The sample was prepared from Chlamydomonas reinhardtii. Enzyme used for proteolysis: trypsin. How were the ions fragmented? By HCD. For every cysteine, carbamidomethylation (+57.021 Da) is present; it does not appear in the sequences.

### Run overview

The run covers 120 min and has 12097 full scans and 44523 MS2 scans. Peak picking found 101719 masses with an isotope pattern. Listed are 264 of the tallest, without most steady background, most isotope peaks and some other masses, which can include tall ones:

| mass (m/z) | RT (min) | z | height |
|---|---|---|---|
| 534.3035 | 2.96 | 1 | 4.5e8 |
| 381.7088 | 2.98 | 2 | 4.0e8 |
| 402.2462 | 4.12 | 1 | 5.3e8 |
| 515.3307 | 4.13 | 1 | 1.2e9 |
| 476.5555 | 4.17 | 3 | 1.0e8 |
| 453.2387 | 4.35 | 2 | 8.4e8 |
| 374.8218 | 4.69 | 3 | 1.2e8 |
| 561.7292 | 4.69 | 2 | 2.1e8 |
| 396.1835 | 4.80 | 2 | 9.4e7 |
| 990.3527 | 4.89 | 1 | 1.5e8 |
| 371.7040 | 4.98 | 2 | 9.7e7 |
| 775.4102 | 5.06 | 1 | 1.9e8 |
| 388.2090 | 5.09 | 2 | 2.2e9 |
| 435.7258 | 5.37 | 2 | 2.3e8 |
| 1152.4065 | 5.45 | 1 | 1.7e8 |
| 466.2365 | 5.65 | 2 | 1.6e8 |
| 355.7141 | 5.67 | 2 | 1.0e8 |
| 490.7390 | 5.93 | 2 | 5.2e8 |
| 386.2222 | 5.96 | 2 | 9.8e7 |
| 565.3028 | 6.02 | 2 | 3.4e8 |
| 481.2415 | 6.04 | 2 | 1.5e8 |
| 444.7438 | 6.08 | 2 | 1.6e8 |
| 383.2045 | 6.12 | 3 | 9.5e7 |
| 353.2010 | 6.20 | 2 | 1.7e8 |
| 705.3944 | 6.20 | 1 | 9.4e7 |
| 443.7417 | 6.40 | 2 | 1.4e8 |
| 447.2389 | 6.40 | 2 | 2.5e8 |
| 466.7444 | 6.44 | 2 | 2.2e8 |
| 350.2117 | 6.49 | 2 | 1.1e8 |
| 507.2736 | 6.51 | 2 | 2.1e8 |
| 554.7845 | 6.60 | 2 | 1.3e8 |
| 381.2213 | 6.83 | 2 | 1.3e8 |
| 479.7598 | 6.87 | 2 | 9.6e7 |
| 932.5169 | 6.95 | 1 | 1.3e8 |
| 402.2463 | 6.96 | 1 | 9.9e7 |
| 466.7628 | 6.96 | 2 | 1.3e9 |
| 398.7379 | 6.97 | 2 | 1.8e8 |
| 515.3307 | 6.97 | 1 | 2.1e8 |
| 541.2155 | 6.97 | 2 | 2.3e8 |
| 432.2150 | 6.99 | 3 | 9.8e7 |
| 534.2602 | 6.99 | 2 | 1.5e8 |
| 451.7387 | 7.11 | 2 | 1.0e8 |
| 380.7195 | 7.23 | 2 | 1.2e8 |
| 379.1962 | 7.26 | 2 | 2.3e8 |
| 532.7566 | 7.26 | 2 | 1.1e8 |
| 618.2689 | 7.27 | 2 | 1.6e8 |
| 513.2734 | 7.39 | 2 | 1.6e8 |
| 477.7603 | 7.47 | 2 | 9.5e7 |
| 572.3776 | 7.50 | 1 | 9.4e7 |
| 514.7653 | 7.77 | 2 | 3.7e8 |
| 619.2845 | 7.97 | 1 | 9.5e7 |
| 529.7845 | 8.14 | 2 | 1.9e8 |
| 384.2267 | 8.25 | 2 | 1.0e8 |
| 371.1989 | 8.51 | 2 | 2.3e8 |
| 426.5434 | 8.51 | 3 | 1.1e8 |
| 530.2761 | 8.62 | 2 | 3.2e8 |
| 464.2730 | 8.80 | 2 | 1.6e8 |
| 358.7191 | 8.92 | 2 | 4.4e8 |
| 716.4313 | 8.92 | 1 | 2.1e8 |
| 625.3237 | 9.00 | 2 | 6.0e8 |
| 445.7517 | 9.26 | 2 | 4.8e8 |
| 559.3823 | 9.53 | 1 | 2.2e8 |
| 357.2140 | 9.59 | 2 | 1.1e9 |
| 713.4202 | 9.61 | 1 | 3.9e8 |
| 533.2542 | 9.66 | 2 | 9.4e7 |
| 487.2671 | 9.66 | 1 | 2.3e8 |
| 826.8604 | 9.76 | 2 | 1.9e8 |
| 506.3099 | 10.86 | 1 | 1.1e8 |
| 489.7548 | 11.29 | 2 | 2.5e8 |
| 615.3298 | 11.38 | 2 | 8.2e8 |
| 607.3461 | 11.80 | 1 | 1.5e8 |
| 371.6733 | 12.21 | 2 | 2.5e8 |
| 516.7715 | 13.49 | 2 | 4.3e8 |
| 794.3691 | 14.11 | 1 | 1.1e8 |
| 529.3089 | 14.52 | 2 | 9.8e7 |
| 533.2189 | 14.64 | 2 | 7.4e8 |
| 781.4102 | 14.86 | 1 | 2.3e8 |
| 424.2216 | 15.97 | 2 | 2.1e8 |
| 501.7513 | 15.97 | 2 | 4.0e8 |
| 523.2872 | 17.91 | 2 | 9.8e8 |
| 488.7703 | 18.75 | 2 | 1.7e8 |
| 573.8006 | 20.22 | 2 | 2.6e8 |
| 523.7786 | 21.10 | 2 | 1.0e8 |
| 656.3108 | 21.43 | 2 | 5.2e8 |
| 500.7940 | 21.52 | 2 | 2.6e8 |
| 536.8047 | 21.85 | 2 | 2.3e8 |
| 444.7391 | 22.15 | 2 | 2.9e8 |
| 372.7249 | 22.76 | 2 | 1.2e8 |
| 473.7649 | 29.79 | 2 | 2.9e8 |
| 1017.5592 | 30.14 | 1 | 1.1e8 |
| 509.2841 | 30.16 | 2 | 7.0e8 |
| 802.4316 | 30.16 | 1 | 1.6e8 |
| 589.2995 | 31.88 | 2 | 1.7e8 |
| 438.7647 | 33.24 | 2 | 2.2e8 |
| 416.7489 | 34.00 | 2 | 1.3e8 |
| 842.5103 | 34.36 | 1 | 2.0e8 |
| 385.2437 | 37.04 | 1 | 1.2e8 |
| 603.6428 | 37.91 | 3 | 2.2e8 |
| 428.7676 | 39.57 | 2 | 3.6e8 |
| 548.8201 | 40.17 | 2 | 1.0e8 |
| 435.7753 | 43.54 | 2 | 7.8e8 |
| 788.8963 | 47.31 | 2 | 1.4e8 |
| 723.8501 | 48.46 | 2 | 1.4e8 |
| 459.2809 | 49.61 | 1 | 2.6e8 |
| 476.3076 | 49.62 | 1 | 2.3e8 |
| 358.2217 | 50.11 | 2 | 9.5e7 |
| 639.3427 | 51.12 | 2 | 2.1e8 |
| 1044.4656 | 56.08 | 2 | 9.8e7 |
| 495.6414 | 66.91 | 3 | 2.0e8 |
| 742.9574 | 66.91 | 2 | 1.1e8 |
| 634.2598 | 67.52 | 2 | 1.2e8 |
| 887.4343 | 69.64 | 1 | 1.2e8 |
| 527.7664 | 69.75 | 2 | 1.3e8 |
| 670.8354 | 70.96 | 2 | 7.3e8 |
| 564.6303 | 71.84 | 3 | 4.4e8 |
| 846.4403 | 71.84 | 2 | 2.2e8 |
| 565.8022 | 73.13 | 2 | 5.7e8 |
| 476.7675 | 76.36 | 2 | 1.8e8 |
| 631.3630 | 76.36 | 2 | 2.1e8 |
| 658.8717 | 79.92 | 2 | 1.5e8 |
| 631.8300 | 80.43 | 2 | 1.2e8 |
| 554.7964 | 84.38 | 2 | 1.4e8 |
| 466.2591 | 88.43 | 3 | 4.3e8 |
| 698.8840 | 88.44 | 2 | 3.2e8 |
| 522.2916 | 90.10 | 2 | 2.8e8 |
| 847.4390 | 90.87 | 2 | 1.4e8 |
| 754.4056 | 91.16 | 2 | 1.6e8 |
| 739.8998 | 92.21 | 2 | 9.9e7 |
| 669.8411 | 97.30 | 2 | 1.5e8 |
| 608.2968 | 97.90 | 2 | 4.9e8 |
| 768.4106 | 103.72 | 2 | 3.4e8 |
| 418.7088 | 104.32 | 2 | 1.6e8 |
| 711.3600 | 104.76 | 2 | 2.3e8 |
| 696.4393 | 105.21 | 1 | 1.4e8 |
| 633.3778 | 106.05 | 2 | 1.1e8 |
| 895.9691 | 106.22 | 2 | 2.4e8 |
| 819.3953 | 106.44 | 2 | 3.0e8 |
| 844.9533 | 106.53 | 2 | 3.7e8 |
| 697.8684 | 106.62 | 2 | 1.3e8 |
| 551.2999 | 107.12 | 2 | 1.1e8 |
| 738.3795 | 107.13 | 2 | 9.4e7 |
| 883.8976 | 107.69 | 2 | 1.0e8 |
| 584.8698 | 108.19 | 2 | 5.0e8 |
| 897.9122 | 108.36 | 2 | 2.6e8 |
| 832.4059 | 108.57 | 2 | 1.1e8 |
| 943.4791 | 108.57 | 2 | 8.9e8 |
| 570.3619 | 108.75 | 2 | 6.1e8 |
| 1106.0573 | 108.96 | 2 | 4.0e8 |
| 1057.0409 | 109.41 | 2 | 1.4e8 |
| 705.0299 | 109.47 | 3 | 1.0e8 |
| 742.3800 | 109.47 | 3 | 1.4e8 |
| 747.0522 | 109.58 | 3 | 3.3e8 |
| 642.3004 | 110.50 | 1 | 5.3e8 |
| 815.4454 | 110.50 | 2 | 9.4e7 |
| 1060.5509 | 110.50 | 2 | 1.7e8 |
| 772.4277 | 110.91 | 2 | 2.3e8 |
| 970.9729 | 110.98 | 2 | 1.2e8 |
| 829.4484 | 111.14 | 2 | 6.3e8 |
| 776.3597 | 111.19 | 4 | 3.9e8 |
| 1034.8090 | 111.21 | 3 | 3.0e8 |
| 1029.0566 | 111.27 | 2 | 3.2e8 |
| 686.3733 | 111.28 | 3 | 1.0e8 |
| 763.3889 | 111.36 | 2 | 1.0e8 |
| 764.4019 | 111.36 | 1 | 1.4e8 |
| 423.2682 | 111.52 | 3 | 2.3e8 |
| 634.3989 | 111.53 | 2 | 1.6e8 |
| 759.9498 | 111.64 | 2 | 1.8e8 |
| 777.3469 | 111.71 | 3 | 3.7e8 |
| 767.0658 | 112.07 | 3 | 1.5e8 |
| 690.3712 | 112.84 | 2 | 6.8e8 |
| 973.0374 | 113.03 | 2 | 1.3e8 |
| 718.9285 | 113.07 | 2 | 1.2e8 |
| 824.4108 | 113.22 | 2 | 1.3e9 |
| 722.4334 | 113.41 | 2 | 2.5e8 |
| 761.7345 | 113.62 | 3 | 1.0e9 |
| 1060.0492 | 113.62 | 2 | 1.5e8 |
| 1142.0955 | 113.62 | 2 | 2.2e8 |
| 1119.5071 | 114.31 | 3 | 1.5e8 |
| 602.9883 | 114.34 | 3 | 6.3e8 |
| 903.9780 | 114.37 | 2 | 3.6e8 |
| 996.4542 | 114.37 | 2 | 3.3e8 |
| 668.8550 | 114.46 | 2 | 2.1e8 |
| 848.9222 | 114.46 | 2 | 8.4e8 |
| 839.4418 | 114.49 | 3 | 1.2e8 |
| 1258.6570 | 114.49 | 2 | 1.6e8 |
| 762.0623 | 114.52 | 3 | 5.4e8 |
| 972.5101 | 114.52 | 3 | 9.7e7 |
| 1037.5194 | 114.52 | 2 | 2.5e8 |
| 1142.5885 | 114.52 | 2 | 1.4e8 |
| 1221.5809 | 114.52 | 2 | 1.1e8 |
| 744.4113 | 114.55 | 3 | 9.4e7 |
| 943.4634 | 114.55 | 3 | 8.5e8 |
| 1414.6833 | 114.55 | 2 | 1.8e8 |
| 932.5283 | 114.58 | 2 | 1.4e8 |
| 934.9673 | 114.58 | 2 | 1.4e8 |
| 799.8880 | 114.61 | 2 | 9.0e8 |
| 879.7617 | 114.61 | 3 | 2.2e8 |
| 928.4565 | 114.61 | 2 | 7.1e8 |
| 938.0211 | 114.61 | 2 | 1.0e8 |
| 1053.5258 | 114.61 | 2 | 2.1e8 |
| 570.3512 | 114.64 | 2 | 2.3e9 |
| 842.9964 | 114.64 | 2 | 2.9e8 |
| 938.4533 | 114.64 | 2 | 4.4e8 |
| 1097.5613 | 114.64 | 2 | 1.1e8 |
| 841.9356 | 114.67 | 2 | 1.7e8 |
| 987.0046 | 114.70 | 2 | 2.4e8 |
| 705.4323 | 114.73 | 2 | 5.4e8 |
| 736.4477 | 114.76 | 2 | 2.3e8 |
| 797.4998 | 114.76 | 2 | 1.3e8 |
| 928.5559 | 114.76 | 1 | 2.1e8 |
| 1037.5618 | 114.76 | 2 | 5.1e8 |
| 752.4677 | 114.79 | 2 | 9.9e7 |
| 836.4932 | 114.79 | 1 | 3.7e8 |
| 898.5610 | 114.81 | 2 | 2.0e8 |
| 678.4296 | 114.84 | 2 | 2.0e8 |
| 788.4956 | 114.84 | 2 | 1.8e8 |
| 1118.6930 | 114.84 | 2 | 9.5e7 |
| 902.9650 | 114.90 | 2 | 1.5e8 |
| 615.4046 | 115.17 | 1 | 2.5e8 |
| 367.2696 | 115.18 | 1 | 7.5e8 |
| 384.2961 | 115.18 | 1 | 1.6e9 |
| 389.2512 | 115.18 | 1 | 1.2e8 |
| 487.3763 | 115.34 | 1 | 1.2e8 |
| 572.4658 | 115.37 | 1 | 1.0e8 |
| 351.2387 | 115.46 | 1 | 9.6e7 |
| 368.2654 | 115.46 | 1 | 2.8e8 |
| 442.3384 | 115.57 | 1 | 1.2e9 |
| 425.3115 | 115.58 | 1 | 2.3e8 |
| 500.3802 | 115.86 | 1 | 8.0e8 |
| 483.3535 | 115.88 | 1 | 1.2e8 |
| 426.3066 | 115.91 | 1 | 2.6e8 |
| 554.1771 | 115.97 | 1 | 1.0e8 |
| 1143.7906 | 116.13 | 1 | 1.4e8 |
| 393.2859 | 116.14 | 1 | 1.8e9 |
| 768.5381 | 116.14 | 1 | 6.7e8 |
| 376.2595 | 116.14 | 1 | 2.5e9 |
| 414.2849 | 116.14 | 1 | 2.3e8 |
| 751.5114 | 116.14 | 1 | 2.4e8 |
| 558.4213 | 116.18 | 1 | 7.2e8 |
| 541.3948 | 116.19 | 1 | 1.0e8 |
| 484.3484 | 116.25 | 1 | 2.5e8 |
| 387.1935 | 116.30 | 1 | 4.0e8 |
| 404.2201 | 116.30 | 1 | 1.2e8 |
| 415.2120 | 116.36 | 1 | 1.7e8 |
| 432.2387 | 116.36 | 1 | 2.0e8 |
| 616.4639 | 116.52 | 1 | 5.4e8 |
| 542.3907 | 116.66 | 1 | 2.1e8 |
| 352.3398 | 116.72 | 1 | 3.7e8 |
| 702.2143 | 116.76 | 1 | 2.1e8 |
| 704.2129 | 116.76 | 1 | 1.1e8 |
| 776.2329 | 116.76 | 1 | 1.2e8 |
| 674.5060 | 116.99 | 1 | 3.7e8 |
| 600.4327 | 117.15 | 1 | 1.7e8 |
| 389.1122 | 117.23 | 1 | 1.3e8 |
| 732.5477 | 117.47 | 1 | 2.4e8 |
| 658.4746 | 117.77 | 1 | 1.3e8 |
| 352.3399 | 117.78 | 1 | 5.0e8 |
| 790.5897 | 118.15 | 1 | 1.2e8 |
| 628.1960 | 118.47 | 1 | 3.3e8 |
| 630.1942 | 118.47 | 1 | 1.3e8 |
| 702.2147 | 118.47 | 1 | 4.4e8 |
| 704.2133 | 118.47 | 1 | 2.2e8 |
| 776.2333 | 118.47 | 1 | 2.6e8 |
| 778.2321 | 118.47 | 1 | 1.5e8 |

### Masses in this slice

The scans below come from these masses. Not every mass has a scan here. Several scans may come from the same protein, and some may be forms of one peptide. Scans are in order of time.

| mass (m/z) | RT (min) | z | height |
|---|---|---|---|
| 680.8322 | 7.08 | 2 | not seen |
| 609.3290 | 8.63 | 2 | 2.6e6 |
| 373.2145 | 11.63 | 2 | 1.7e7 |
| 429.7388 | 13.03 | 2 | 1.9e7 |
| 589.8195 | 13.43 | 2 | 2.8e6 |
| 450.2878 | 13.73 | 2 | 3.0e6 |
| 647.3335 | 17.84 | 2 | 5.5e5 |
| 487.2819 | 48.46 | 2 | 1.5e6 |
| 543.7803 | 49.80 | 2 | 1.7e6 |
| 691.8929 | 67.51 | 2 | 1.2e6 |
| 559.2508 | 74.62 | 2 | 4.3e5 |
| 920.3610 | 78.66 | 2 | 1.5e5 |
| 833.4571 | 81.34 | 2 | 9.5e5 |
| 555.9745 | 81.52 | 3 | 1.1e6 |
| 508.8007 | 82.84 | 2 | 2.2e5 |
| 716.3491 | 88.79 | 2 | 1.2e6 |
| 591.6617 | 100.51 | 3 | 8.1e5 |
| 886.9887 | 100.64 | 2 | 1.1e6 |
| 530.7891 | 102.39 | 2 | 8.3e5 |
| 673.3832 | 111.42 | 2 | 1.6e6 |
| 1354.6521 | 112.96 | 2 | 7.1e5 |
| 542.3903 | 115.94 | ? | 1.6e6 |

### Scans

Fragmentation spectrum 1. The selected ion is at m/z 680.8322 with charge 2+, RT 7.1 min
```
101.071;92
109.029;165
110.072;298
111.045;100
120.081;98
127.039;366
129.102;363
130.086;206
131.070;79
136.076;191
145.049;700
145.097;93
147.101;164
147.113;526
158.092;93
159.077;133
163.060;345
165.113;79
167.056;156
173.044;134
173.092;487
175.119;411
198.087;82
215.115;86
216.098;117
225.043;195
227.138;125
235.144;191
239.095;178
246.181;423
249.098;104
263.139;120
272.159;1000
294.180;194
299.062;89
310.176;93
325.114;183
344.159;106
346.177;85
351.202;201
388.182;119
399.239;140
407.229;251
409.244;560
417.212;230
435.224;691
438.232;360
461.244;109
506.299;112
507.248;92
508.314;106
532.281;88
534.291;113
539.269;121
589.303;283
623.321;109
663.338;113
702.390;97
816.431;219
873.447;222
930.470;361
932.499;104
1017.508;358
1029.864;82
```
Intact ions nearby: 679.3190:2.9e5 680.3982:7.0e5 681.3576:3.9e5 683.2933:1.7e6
Call: TGGGASGGGGLGAGGTAR
Confidence: 0.99
From: Uncharacterized protein (CHLRE_06g264850v5, A0A2K3DMZ2)
Fragment assignments:
y1-NH3: 158.092
b2: 159.077
y1: 175.119
b3-H2O: 198.087
b3: 216.098
b5: 344.159
y5: 461.244
y6: 532.281
y7: 589.303
y8: 702.390
y10: 816.431
y11: 873.447
y12: 930.470
y13: 1017.508

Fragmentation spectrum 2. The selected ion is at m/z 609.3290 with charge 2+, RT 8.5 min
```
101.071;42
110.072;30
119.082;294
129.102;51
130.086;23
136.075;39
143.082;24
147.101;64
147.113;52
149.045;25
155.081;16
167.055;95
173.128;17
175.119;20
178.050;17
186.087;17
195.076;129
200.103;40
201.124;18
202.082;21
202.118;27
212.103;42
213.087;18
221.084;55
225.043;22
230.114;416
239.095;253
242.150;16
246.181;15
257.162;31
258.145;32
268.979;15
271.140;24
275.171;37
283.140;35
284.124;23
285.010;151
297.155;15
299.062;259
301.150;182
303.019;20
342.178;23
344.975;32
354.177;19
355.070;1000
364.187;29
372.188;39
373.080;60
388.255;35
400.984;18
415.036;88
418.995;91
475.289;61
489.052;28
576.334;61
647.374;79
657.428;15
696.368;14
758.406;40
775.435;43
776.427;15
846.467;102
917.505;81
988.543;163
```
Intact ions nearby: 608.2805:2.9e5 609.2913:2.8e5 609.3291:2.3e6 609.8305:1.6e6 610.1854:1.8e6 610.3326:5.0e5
Call: TQAAAQATSLQK
Confidence: 0.99
From: Uncharacterized protein (CHLRE_05g239500v5, A0A2K3DT34)
Fragment assignments:
immonium Q: 101.071
y1-H2O: 129.102
y1-NH3: 130.086
y1: 147.113
a2: 202.118
b2-H2O: 212.103
b2-NH3: 213.087
b2: 230.114
y2-H2O: 257.162
y2-NH3: 258.145
int(QAA): 271.140
y2: 275.171
b3-H2O: 283.140
b3-NH3: 284.124
b3: 301.150
int(QAAA): 342.178
b4-H2O: 354.177
b4: 372.188
y3: 388.255
y4: 475.289
y5: 576.334
y6: 647.374
y7-NH3: 758.406
y7: 775.435
y8: 846.467
y9: 917.505
y10: 988.543

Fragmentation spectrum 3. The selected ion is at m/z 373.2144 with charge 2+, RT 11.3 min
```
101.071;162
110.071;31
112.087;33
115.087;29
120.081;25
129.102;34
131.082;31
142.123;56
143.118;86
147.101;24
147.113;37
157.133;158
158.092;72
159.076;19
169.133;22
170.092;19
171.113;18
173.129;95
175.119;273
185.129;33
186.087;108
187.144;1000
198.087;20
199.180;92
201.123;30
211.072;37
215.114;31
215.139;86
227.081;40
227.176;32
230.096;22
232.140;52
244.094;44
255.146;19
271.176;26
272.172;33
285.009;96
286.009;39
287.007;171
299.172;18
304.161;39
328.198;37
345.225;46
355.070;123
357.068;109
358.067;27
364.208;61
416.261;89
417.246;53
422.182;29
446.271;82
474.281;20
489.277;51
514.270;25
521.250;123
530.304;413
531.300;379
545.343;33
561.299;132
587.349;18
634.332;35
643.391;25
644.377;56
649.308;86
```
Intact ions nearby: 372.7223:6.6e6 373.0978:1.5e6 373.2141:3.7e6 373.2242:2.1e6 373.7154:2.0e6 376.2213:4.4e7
Call: TGELLGR
Confidence: 0.65
Competing matches: SAELIGR - 0.25
From: Cytochrome P450 (CHLRE_03g161250v5, A0A2K3DWE9), if the peptide is right
Fragment assignments for the first candidate:
immonium R-NH3: 112.087
a2: 131.082
y1-NH3: 158.092
b2: 159.076
y1: 175.119
y2-NH3: 215.114
y2: 232.140
y3-NH3: 328.198
y3: 345.225
precursor-H2O 2+: 364.208
y5: 587.349
y6: 644.377

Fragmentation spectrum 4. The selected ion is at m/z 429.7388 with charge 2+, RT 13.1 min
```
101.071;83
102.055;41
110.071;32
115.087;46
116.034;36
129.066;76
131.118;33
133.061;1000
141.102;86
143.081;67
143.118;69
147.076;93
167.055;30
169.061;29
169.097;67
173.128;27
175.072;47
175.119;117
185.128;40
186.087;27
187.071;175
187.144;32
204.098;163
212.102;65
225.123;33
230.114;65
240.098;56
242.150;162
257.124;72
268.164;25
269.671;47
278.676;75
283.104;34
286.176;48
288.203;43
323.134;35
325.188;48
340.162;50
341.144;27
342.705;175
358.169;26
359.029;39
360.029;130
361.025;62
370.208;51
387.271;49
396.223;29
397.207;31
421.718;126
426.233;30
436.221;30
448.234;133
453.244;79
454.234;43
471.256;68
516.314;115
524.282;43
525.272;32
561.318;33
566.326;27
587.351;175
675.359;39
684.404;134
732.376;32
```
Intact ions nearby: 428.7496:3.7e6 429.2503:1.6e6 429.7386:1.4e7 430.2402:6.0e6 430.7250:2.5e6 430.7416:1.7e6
Call: SSPAEIVR
Confidence: 0.98
From: Central apparatus associated protein C1a-86 (CHLRE_02g112100v5, Q45QX3)
Fragment assignments:
immonium E: 102.055
a2: 147.076
b2: 175.072
y1: 175.119
y6 2+: 342.705
y3: 387.271
y4: 516.314
y5: 587.351
y6: 684.404

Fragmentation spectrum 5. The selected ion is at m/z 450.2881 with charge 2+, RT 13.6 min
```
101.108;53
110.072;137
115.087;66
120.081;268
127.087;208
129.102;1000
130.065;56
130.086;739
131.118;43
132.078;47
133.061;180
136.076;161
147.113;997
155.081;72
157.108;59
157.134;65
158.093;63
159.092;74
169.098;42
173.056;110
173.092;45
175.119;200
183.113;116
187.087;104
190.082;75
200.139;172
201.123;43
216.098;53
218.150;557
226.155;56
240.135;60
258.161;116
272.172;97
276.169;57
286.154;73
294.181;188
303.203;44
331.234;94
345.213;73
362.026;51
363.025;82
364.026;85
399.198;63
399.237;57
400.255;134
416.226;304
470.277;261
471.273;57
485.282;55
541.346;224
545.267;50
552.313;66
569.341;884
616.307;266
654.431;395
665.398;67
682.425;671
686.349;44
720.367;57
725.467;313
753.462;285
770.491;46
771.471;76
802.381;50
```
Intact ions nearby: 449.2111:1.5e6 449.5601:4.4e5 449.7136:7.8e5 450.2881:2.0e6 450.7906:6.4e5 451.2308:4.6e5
Call: RLEAVLAK
Confidence: 0.99
From: Uncharacterized protein (CHLRE_05g239500v5, A0A2K3DT34)
Fragment assignments:
immonium K: 101.108
y1-H2O: 129.102
y1-NH3: 130.086
y1: 147.113
y2-H2O: 200.139
y2-NH3: 201.123
y2: 218.150
b5-H2O 2+: 276.169
y3: 331.234
b3: 399.237
b4: 470.277
a5: 541.346
b5-NH3: 552.313
b5: 569.341
a6: 654.431
b6-NH3: 665.398
b6: 682.425
a7: 725.467
b7: 753.462

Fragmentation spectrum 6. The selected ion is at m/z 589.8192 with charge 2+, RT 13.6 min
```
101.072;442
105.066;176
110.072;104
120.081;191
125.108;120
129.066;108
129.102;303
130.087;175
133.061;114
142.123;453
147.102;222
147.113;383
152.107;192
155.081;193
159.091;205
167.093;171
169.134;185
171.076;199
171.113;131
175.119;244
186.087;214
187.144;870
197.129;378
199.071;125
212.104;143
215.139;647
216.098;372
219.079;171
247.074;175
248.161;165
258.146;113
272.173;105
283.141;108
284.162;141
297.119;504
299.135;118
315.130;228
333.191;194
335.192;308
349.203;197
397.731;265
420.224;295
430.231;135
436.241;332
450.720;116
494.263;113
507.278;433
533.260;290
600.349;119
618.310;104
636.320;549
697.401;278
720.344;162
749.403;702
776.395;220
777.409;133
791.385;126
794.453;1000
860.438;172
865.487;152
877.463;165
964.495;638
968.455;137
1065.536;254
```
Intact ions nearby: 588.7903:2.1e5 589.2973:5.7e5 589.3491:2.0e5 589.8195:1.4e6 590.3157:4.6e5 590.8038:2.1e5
Call: LTSQLEATSTK
Confidence: 0.99
From: Uncharacterized protein (CHLRE_05g239500v5, A0A2K3DT34)
Fragment assignments:
immonium Q: 101.072
y1-H2O: 129.102
y1-NH3: 130.087
y1: 147.113
a2: 187.144
b2-H2O: 197.129
b2: 215.139
y2: 248.161
b3-H2O: 284.162
y3: 335.192
b4: 430.231
y4: 436.241
y5: 507.278
y6-H2O: 618.310
y6: 636.320
y7: 749.403
y8-NH3: 860.438
y8: 877.463
y9: 964.495
y10: 1065.536
Probably co-isolated: EGQAPPPNITR (2+, m/z 590.31): y1 175.119, b3 315.130, y5 600.349, y6 697.401, y7 794.453, y8 865.487

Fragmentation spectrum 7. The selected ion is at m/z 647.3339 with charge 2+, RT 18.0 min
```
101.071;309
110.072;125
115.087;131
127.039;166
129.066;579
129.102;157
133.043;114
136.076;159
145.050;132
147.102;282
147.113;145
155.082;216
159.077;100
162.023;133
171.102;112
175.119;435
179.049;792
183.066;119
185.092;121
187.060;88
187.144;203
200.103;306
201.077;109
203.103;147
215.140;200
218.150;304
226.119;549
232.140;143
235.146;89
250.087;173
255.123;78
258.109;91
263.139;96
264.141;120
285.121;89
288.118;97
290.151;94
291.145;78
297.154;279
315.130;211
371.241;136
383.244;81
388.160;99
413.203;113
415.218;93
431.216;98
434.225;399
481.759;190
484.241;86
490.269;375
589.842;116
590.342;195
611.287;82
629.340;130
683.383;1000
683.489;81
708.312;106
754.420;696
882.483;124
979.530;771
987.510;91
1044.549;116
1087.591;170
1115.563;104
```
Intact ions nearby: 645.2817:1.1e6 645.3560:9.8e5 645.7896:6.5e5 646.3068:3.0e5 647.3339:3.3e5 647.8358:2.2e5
Call: GAADPQAPNTPVR
Confidence: 0.99
From: Uncharacterized protein (CHLRE_05g239500v5, A0A2K3DT34)
Fragment assignments:
a2: 101.071
b2: 129.066
y1: 175.119
b3: 200.103
int(AAD): 258.109
int(PQA): 297.154
b4: 315.130
y3: 371.241
y9-NH3 2+: 481.759
y9 2+: 490.269
y6: 683.383
y7: 754.420
y8: 882.483
y9: 979.530

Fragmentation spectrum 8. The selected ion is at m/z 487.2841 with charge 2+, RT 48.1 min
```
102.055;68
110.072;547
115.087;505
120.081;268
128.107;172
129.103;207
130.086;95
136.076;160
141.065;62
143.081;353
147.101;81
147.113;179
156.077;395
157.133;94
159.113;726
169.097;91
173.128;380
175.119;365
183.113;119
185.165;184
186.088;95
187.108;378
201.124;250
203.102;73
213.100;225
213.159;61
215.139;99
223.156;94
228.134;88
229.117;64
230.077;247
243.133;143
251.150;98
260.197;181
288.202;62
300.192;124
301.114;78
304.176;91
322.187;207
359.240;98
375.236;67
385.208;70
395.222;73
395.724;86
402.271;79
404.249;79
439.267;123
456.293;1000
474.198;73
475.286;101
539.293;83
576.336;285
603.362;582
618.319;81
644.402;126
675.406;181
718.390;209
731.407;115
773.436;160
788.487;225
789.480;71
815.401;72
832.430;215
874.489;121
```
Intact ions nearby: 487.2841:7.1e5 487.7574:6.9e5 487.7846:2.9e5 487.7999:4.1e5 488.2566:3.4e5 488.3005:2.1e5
Call: VTELEAALK
Confidence: 0.90
From: Uncharacterized protein (CHLRE_05g239500v5, A0A2K3DT34)
Fragment assignments:
immonium E: 102.055
y1-H2O: 129.103
y1-NH3: 130.086
y1: 147.113
a2: 173.128
b2-H2O: 183.113
b2: 201.124
y2: 260.197
y4: 402.271
y6: 644.402
y7: 773.436
y8: 874.489

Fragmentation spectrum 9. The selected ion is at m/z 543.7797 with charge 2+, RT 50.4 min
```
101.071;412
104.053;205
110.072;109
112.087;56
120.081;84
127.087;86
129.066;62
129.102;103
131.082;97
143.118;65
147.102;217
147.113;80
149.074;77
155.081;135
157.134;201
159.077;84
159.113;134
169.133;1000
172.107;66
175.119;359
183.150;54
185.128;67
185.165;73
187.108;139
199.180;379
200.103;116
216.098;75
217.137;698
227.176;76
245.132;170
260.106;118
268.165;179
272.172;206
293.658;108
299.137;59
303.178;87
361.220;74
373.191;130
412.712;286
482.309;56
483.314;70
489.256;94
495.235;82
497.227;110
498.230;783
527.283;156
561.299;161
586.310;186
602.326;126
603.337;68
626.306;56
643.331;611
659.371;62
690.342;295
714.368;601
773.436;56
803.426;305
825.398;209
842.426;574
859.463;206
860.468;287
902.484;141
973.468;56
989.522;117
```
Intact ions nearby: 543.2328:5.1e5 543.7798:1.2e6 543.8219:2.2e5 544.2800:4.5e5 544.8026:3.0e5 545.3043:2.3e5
Call: LMQAGPWQR
Confidence: 0.99
From: Central apparatus associated protein C1a-86 (CHLRE_02g112100v5, Q45QX3)
Fragment assignments:
immonium Q: 101.071
immonium M: 104.053
immonium R-NH3: 112.087
y1: 175.119
a2: 217.137
b2: 245.132
y4 2+: 293.658
y2: 303.178
b3: 373.191
y3: 489.256
y4: 586.310
y5-NH3: 626.306
y5: 643.331
y6: 714.368
y7-NH3: 825.398
y7: 842.426
y8: 973.468

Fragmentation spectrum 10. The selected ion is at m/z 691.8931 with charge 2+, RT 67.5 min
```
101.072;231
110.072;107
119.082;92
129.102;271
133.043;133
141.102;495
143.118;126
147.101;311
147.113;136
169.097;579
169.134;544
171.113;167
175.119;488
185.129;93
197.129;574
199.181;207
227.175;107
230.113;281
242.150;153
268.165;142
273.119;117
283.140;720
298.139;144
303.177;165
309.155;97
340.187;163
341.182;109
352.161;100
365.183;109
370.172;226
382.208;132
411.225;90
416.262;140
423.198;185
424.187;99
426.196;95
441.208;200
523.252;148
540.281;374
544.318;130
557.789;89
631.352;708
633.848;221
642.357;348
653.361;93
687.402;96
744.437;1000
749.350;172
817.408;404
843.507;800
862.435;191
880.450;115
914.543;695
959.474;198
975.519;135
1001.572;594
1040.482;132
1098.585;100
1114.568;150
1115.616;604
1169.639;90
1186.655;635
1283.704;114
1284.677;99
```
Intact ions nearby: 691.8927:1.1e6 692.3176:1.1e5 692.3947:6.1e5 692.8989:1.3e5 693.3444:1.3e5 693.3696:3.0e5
Call: VPANSAVISQLQR
Confidence: 0.99
From: Central apparatus associated protein C1a-86 (CHLRE_02g112100v5, Q45QX3)
Fragment assignments:
immonium Q: 101.072
int(PA-CO): 141.102
int(AV-CO): 143.118
int(PA): 169.097
a2: 169.134
int(AV): 171.113
y1: 175.119
b2: 197.129
int(QL): 242.150
b3: 268.165
int(ANS): 273.119
int(PAN): 283.140
y2: 303.177
b4-NH3: 365.183
int(PANS): 370.172
b4: 382.208
y3: 416.262
int(PANSA): 441.208
b6-NH3: 523.252
b6: 540.281
y4: 544.318
y5: 631.352
y12-NH3 2+: 633.848
y12 2+: 642.357
y6: 744.437
y7: 843.507
y8: 914.543
y9: 1001.572
y10-NH3: 1098.585
y10: 1115.616
y11: 1186.655
y12: 1283.704

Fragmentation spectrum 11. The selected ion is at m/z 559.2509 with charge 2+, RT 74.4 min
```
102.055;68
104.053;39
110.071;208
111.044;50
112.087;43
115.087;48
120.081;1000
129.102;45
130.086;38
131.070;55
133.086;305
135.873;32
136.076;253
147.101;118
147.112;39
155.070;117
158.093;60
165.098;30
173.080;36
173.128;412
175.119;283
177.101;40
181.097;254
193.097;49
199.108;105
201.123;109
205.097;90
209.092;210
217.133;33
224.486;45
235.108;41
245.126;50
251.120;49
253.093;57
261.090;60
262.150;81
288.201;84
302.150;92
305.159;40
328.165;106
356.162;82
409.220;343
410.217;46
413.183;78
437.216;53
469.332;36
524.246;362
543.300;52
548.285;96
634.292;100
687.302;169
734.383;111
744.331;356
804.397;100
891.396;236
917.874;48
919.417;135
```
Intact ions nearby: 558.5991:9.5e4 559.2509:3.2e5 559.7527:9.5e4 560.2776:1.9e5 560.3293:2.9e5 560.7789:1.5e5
Call: EPFGYDFSR
Confidence: 0.99
From: Central apparatus associated protein C1a-86 (CHLRE_02g112100v5, Q45QX3)
Fragment assignments:
a1: 102.055
immonium R-NH3: 112.087
immonium F: 120.081
immonium Y: 136.076
y1-NH3: 158.093
y1: 175.119
int(FG-CO): 177.101
a2: 199.108
int(FG): 205.097
b2-H2O: 209.092
int(FS): 235.108
y2-NH3: 245.126
y2: 262.150
int(PFG): 302.150
b3-H2O: 356.162
y3: 409.220
b4-H2O: 413.183
y4: 524.246
y5: 687.302
y6: 744.331
y7: 891.396

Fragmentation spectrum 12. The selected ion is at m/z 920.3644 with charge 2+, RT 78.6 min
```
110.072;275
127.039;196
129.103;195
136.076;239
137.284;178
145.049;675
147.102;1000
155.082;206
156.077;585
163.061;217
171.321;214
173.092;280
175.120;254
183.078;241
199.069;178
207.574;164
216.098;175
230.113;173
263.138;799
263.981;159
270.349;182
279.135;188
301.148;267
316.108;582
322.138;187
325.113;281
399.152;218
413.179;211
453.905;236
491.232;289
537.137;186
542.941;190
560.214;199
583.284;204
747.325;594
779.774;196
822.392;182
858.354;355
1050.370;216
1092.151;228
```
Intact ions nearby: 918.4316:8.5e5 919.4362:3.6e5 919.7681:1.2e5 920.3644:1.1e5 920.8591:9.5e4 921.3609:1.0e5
Call: unassigned

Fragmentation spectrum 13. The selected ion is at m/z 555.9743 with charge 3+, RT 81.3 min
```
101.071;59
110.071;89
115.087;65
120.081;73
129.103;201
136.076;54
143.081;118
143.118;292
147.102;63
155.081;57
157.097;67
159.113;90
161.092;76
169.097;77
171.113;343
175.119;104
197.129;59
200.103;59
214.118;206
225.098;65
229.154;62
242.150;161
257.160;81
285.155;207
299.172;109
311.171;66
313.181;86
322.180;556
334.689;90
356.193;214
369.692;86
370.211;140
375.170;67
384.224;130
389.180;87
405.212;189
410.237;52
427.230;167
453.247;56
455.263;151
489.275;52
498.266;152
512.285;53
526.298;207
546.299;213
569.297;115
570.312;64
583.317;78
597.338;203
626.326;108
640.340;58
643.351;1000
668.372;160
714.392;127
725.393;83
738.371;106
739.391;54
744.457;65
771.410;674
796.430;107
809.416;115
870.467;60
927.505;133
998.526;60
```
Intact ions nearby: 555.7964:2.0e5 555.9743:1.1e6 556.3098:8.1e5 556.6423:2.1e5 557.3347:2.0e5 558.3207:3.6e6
Call: VAAAAAAAAAGVGAPGSGLGR
Confidence: 0.99
From: Central apparatus associated protein C1a-86 (CHLRE_02g112100v5, Q45QX3)
Fragment assignments:
int(AA-CO): 115.087
int(GV-CO): 129.103
int(AA): 143.081
a2: 143.118
int(PG): 155.081
int(GV): 157.097
int(AP): 169.097
b2: 171.113
y1: 175.119
int(AAG): 200.103
int(AAA): 214.118
b3: 242.150
int(AAAA): 285.155
int(AAGV): 299.172
y7 2+: 322.180
b5: 384.224
y10-NH3 2+: 427.230
b6: 455.263
y5: 489.275
b7: 526.298
y6: 546.299
b8: 597.338
y7-NH3: 626.326
y7: 643.351
b9: 668.372
y8: 714.392
y19-H2O 2+: 739.391
y9: 771.410
b11: 796.430
y11: 927.505

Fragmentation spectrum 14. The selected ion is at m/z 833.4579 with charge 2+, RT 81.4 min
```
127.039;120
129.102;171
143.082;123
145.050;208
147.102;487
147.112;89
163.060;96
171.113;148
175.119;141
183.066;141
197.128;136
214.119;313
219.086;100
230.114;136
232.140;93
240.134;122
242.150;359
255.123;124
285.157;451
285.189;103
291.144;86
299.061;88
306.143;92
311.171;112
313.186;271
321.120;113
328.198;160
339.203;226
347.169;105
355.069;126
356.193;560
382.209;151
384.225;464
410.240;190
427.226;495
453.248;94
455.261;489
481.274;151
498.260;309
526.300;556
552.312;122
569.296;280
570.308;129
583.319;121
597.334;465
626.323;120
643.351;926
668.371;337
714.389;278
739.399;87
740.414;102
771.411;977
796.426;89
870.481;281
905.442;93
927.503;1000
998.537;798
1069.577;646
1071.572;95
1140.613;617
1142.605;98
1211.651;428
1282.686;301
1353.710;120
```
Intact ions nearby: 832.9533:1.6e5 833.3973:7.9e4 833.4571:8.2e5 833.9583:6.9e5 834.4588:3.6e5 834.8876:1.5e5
The same neutral mass as scan 13, at another charge and at about the same time. The peaks in common include that scan's b8, b9, b11, y1, y7, y8, y9 and y11.
Call: VAAAAAAAAAGVGAPGSGLGR
Confidence: 0.99
From: Central apparatus associated protein C1a-86 (CHLRE_02g112100v5, Q45QX3)
Fragment assignments:
int(AA): 143.082
b2: 171.113
y1: 175.119
int(AAA): 214.119
y2: 232.140
b3: 242.150
int(AAAA): 285.157
b4: 313.186
y3-NH3: 328.198
b5: 384.225
y10-NH3 2+: 427.226
b6: 455.261
b7: 526.300
b8: 597.334
y7-NH3: 626.323
y7: 643.351
b9: 668.371
y8: 714.389
y9: 771.411
b11: 796.426
y10: 870.481
y11: 927.503
y12: 998.537
y13: 1069.577
y14: 1140.613
y15: 1211.651
y16: 1282.686
y17: 1353.710

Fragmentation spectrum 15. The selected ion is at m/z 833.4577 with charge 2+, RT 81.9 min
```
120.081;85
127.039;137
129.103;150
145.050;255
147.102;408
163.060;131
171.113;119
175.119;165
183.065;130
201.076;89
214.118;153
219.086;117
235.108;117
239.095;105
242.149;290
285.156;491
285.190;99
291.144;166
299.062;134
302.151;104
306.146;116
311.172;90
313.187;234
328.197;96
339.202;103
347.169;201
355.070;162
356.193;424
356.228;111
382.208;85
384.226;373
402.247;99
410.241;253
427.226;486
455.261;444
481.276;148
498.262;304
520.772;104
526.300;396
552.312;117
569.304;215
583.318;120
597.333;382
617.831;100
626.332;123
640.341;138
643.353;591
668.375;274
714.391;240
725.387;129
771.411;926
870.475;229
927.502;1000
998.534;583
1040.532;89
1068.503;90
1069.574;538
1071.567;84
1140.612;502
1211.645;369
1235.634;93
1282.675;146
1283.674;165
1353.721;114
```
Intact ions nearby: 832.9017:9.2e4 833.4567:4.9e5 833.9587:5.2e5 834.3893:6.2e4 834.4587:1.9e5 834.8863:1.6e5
The same neutral mass as scan 13, at another charge. Recurring here: scan 13's b7, b8, b9, y1, y7, y8, y9 and y11.
Call: VAAAAAAAAAGVGAPGSGLGR
Confidence: 0.99
From: Central apparatus associated protein C1a-86 (CHLRE_02g112100v5, Q45QX3)
Fragment assignments:
b2: 171.113
y1: 175.119
int(AAA): 214.118
b3: 242.149
int(AAAA): 285.156
a4: 285.190
b4: 313.187
y3-NH3: 328.197
a5: 356.228
b5: 384.226
y4: 402.247
y10-NH3 2+: 427.226
b6: 455.261
b7: 526.300
b8: 597.333
y7-NH3: 626.332
y7: 643.353
b9: 668.375
y8: 714.391
y9: 771.411
y10: 870.475
y11: 927.502
y12: 998.534
y13: 1069.574
y14: 1140.612
y15: 1211.645
y16: 1282.675
y16 M+1: 1283.674
y17: 1353.721

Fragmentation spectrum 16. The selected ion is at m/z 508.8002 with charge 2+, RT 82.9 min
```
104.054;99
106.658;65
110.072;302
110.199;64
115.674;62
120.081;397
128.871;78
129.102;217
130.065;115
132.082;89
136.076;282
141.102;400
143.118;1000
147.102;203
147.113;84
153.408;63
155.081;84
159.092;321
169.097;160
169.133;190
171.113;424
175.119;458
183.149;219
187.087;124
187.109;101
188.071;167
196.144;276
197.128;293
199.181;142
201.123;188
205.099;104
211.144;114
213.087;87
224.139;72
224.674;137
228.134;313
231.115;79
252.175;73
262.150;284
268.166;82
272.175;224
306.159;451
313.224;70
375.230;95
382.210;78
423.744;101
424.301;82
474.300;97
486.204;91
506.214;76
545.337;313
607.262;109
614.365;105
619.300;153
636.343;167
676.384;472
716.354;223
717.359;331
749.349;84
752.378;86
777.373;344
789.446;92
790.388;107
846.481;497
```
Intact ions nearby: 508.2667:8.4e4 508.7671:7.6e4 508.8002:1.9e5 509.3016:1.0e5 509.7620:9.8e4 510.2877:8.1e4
Call: AVGLMAVTVR
Confidence: 0.99
From: Protein kinase domain-containing protein (CHLRE_09g402478v5, A0A2K3DF38)
Fragment assignments:
immonium M: 104.054
a2: 143.118
b2: 171.113
y1: 175.119
b3: 228.134
y3: 375.230
y8 2+: 423.744
y4: 474.300
y5: 545.337
y6: 676.384
y7: 789.446
y8: 846.481

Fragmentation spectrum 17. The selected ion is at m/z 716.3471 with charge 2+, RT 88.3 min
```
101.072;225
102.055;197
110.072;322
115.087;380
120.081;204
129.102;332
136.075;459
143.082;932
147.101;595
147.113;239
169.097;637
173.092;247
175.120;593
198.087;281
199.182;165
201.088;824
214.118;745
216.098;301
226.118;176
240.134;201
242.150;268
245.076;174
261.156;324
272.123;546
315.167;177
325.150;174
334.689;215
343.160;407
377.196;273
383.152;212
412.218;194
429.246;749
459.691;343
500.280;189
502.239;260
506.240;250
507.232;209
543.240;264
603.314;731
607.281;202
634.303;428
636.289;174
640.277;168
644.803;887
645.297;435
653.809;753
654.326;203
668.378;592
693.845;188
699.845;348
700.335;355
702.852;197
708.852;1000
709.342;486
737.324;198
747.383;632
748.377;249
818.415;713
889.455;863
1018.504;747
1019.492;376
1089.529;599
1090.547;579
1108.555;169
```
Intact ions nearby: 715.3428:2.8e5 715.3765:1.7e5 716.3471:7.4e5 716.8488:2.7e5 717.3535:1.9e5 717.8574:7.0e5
Call: AAAEAEAALQEAMR
Confidence: 0.99
From: Uncharacterized protein (CHLRE_05g239500v5, A0A2K3DT34)
Fragment assignments:
immonium Q: 101.072
immonium E: 102.055
a2: 115.087
b2: 143.082
y1: 175.120
b3: 214.118
int(AAE): 272.123
a4: 315.167
b4-H2O: 325.150
b4: 343.160
y3: 377.196
y4: 506.240
b6: 543.240
y5: 634.303
y6: 747.383
y7: 818.415
y8: 889.455
y9: 1018.504
y10: 1089.529

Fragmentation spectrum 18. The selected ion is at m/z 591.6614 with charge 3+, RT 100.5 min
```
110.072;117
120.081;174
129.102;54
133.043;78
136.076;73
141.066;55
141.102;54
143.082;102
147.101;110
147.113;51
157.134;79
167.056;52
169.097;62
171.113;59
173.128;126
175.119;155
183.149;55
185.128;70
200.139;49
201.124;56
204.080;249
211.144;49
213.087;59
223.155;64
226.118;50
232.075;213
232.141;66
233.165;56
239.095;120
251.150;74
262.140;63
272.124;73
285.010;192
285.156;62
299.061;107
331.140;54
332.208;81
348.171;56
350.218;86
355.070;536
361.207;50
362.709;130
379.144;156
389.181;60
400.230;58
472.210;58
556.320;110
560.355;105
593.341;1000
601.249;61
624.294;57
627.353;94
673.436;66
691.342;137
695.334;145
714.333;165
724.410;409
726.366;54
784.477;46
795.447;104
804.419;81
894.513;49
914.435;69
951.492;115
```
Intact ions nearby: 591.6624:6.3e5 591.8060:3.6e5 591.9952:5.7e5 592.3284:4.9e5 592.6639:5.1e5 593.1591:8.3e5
Call: LAPDPATAAAVAPAGVAGPR
Confidence: 0.90
From: Central apparatus associated protein C1a-86 (CHLRE_02g112100v5, Q45QX3)
Fragment assignments:
a2: 157.134
y1: 175.119
b2: 185.128
y8 2+: 362.709
y4: 400.230
y6: 556.320
y7: 627.353
y8: 724.410
y9: 795.447
y10: 894.513

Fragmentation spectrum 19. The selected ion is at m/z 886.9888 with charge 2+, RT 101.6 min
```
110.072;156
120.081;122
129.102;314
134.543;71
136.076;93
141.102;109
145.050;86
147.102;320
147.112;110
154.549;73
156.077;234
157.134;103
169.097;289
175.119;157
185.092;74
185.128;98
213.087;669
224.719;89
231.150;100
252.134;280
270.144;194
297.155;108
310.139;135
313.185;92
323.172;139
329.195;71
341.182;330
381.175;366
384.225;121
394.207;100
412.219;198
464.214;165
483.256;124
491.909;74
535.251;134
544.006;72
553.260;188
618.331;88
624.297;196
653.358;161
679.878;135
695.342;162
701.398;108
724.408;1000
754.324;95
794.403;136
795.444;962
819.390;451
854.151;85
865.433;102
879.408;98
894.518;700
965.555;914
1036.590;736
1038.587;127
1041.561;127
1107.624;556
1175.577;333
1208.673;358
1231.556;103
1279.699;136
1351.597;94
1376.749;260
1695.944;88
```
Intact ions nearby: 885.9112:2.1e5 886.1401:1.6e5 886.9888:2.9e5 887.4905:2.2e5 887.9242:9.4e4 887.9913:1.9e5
Same neutral mass as scan 18, in a different charge state. Recurring here: scan 18's b2, y1, y8, y9 and y10.
Call: LAPDPATAAAVAPAGVAGPR
Confidence: 0.99
From: Central apparatus associated protein C1a-86 (CHLRE_02g112100v5, Q45QX3)
Fragment assignments:
int(AP-CO): 141.102
a2: 157.134
int(AP): 169.097
y1: 175.119
int(PD-CO): 185.092
b2: 185.128
int(PD): 213.087
int(PAT-H2O): 252.134
int(PAT): 270.144
int(APAG): 297.155
int(PDP): 310.139
int(AAAV): 313.185
y3: 329.195
int(PATA): 341.182
int(APDP): 381.175
int(PATAA): 412.219
int(PATAAA): 483.256
int(PDPATA): 553.260
y16-H2O 2+: 679.878
y8: 724.408
y9: 795.444
y10: 894.518
y11: 965.555
y12: 1036.590
y13: 1107.624
y14: 1208.673
y15: 1279.699
y16: 1376.749

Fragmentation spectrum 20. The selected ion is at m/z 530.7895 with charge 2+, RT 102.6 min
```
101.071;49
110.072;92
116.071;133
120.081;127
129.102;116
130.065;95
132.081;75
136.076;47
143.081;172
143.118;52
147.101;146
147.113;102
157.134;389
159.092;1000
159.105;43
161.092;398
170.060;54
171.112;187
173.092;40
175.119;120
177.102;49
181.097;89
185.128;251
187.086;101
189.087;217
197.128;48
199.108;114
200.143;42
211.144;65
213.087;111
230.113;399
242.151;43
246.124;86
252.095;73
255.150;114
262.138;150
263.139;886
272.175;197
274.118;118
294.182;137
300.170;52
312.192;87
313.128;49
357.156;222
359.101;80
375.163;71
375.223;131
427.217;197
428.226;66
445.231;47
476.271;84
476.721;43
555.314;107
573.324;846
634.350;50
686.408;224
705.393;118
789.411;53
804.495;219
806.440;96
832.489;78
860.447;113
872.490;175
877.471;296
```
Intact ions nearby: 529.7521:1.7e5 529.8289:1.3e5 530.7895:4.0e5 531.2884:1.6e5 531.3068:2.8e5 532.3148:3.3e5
Call: not identified

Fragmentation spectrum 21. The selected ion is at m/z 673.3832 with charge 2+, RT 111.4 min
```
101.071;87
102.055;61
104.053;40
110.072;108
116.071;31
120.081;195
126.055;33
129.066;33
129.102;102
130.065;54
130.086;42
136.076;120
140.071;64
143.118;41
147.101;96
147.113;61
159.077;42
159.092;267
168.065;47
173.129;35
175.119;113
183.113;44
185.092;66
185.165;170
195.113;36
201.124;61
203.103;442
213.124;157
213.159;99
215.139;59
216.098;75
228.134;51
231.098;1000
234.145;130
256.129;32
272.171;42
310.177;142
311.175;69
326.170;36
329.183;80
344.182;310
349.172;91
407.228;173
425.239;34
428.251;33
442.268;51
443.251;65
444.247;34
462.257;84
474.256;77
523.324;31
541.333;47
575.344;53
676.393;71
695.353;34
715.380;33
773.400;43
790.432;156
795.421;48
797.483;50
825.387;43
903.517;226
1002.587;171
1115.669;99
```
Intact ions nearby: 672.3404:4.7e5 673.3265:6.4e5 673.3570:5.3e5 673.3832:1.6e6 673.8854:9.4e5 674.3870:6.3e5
Call: TEIVINTLLDSK
Confidence: 0.99
From: Central apparatus associated protein C1a-86 (CHLRE_02g112100v5, Q45QX3)
Fragment assignments:
immonium E: 102.055
y1-H2O: 129.102
y1-NH3: 130.086
y1: 147.113
int(IV-CO): 185.165
a2: 203.103
int(IV): 213.159
int(TL): 215.139
int(NT): 216.098
int(IN): 228.134
b2: 231.098
y2: 234.145
b3-H2O: 326.170
int(INT): 329.183
b3: 344.182
y3: 349.172
b4-H2O: 425.239
int(VINT): 428.251
int(INTL): 442.268
b4: 443.251
y4-H2O: 444.247
y4: 462.257
y5: 575.344
y6: 676.393
y7-NH3: 773.400
y7: 790.432
y8: 903.517
y9: 1002.587
y10: 1115.669

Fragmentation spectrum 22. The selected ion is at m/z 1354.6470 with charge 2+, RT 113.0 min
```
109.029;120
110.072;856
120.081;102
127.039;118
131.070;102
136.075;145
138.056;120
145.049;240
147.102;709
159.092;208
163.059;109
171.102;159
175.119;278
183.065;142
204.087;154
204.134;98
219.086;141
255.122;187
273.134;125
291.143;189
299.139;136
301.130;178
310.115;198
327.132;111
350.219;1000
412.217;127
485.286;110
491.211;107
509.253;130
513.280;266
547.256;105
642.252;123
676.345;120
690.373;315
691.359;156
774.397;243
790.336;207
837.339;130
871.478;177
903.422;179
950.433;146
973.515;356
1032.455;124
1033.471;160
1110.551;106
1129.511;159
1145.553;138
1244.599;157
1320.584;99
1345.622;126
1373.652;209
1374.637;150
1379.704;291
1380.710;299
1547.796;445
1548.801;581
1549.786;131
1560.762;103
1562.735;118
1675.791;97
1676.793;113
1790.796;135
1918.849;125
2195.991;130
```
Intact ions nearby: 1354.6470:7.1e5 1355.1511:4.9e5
Call: no peptide assigned

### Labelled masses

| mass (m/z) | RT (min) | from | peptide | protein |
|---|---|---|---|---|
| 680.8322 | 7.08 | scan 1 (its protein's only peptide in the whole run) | TGGGASGGGGLGAGGTAR | Uncharacterized protein (A0A2K3DMZ2) (rests on one peptide) |
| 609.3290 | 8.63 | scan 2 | TQAAAQATSLQK | Uncharacterized protein (A0A2K3DT34) |
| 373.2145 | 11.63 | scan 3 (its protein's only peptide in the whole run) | TGELLGR (uncertain) | Cytochrome P450 (A0A2K3DWE9), if the peptide is right (rests on one peptide) |
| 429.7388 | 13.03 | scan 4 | SSPAEIVR | Central apparatus associated protein C1a-86 (Q45QX3) |
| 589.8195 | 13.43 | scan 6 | LTSQLEATSTK | Uncharacterized protein (A0A2K3DT34) |
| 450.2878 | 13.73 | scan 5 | RLEAVLAK | Uncharacterized protein (A0A2K3DT34) |
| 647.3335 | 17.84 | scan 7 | GAADPQAPNTPVR | Uncharacterized protein (A0A2K3DT34) |
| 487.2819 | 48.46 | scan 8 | VTELEAALK | Uncharacterized protein (A0A2K3DT34) |
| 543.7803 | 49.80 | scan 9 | LMQAGPWQR | Central apparatus associated protein C1a-86 (Q45QX3) |
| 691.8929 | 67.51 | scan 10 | VPANSAVISQLQR | Central apparatus associated protein C1a-86 (Q45QX3) |
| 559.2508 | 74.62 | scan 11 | EPFGYDFSR | Central apparatus associated protein C1a-86 (Q45QX3) |
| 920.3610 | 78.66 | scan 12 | unknown | - |
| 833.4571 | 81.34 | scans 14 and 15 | VAAAAAAAAAGVGAPGSGLGR | Central apparatus associated protein C1a-86 (Q45QX3) |
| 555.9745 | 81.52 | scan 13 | VAAAAAAAAAGVGAPGSGLGR | Central apparatus associated protein C1a-86 (Q45QX3) |
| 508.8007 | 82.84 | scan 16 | AVGLMAVTVR | Protein kinase domain-containing protein (A0A2K3DF38) |
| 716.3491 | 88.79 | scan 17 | AAAEAEAALQEAMR | Uncharacterized protein (A0A2K3DT34) |
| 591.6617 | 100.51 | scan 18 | LAPDPATAAAVAPAGVAGPR | Central apparatus associated protein C1a-86 (Q45QX3) |
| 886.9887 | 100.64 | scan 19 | LAPDPATAAAVAPAGVAGPR | Central apparatus associated protein C1a-86 (Q45QX3) |
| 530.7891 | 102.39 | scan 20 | unknown | - |
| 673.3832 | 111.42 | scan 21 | TEIVINTLLDSK | Central apparatus associated protein C1a-86 (Q45QX3) |
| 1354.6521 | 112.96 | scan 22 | unknown | - |
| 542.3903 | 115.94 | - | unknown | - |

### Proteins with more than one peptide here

- Scans 2, 5, 6, 7, 8 and 17: 6 peptides of Uncharacterized protein (CHLRE_05g239500v5, A0A2K3DT34). These scans cover residues 2-14, 194-201, 291-302, 339-349, 443-456 and 661-669 of its 704 residues.
- Scans 4, 9, 10, 11, 13, 14, 15, 18, 19 and 21: 7 peptides of Central apparatus associated protein C1a-86 (CHLRE_02g112100v5, Q45QX3). These scans cover residues 62-74, 78-86, 384-395, 398-406, 530-537, 673-692 and 772-792 of its 835 residues.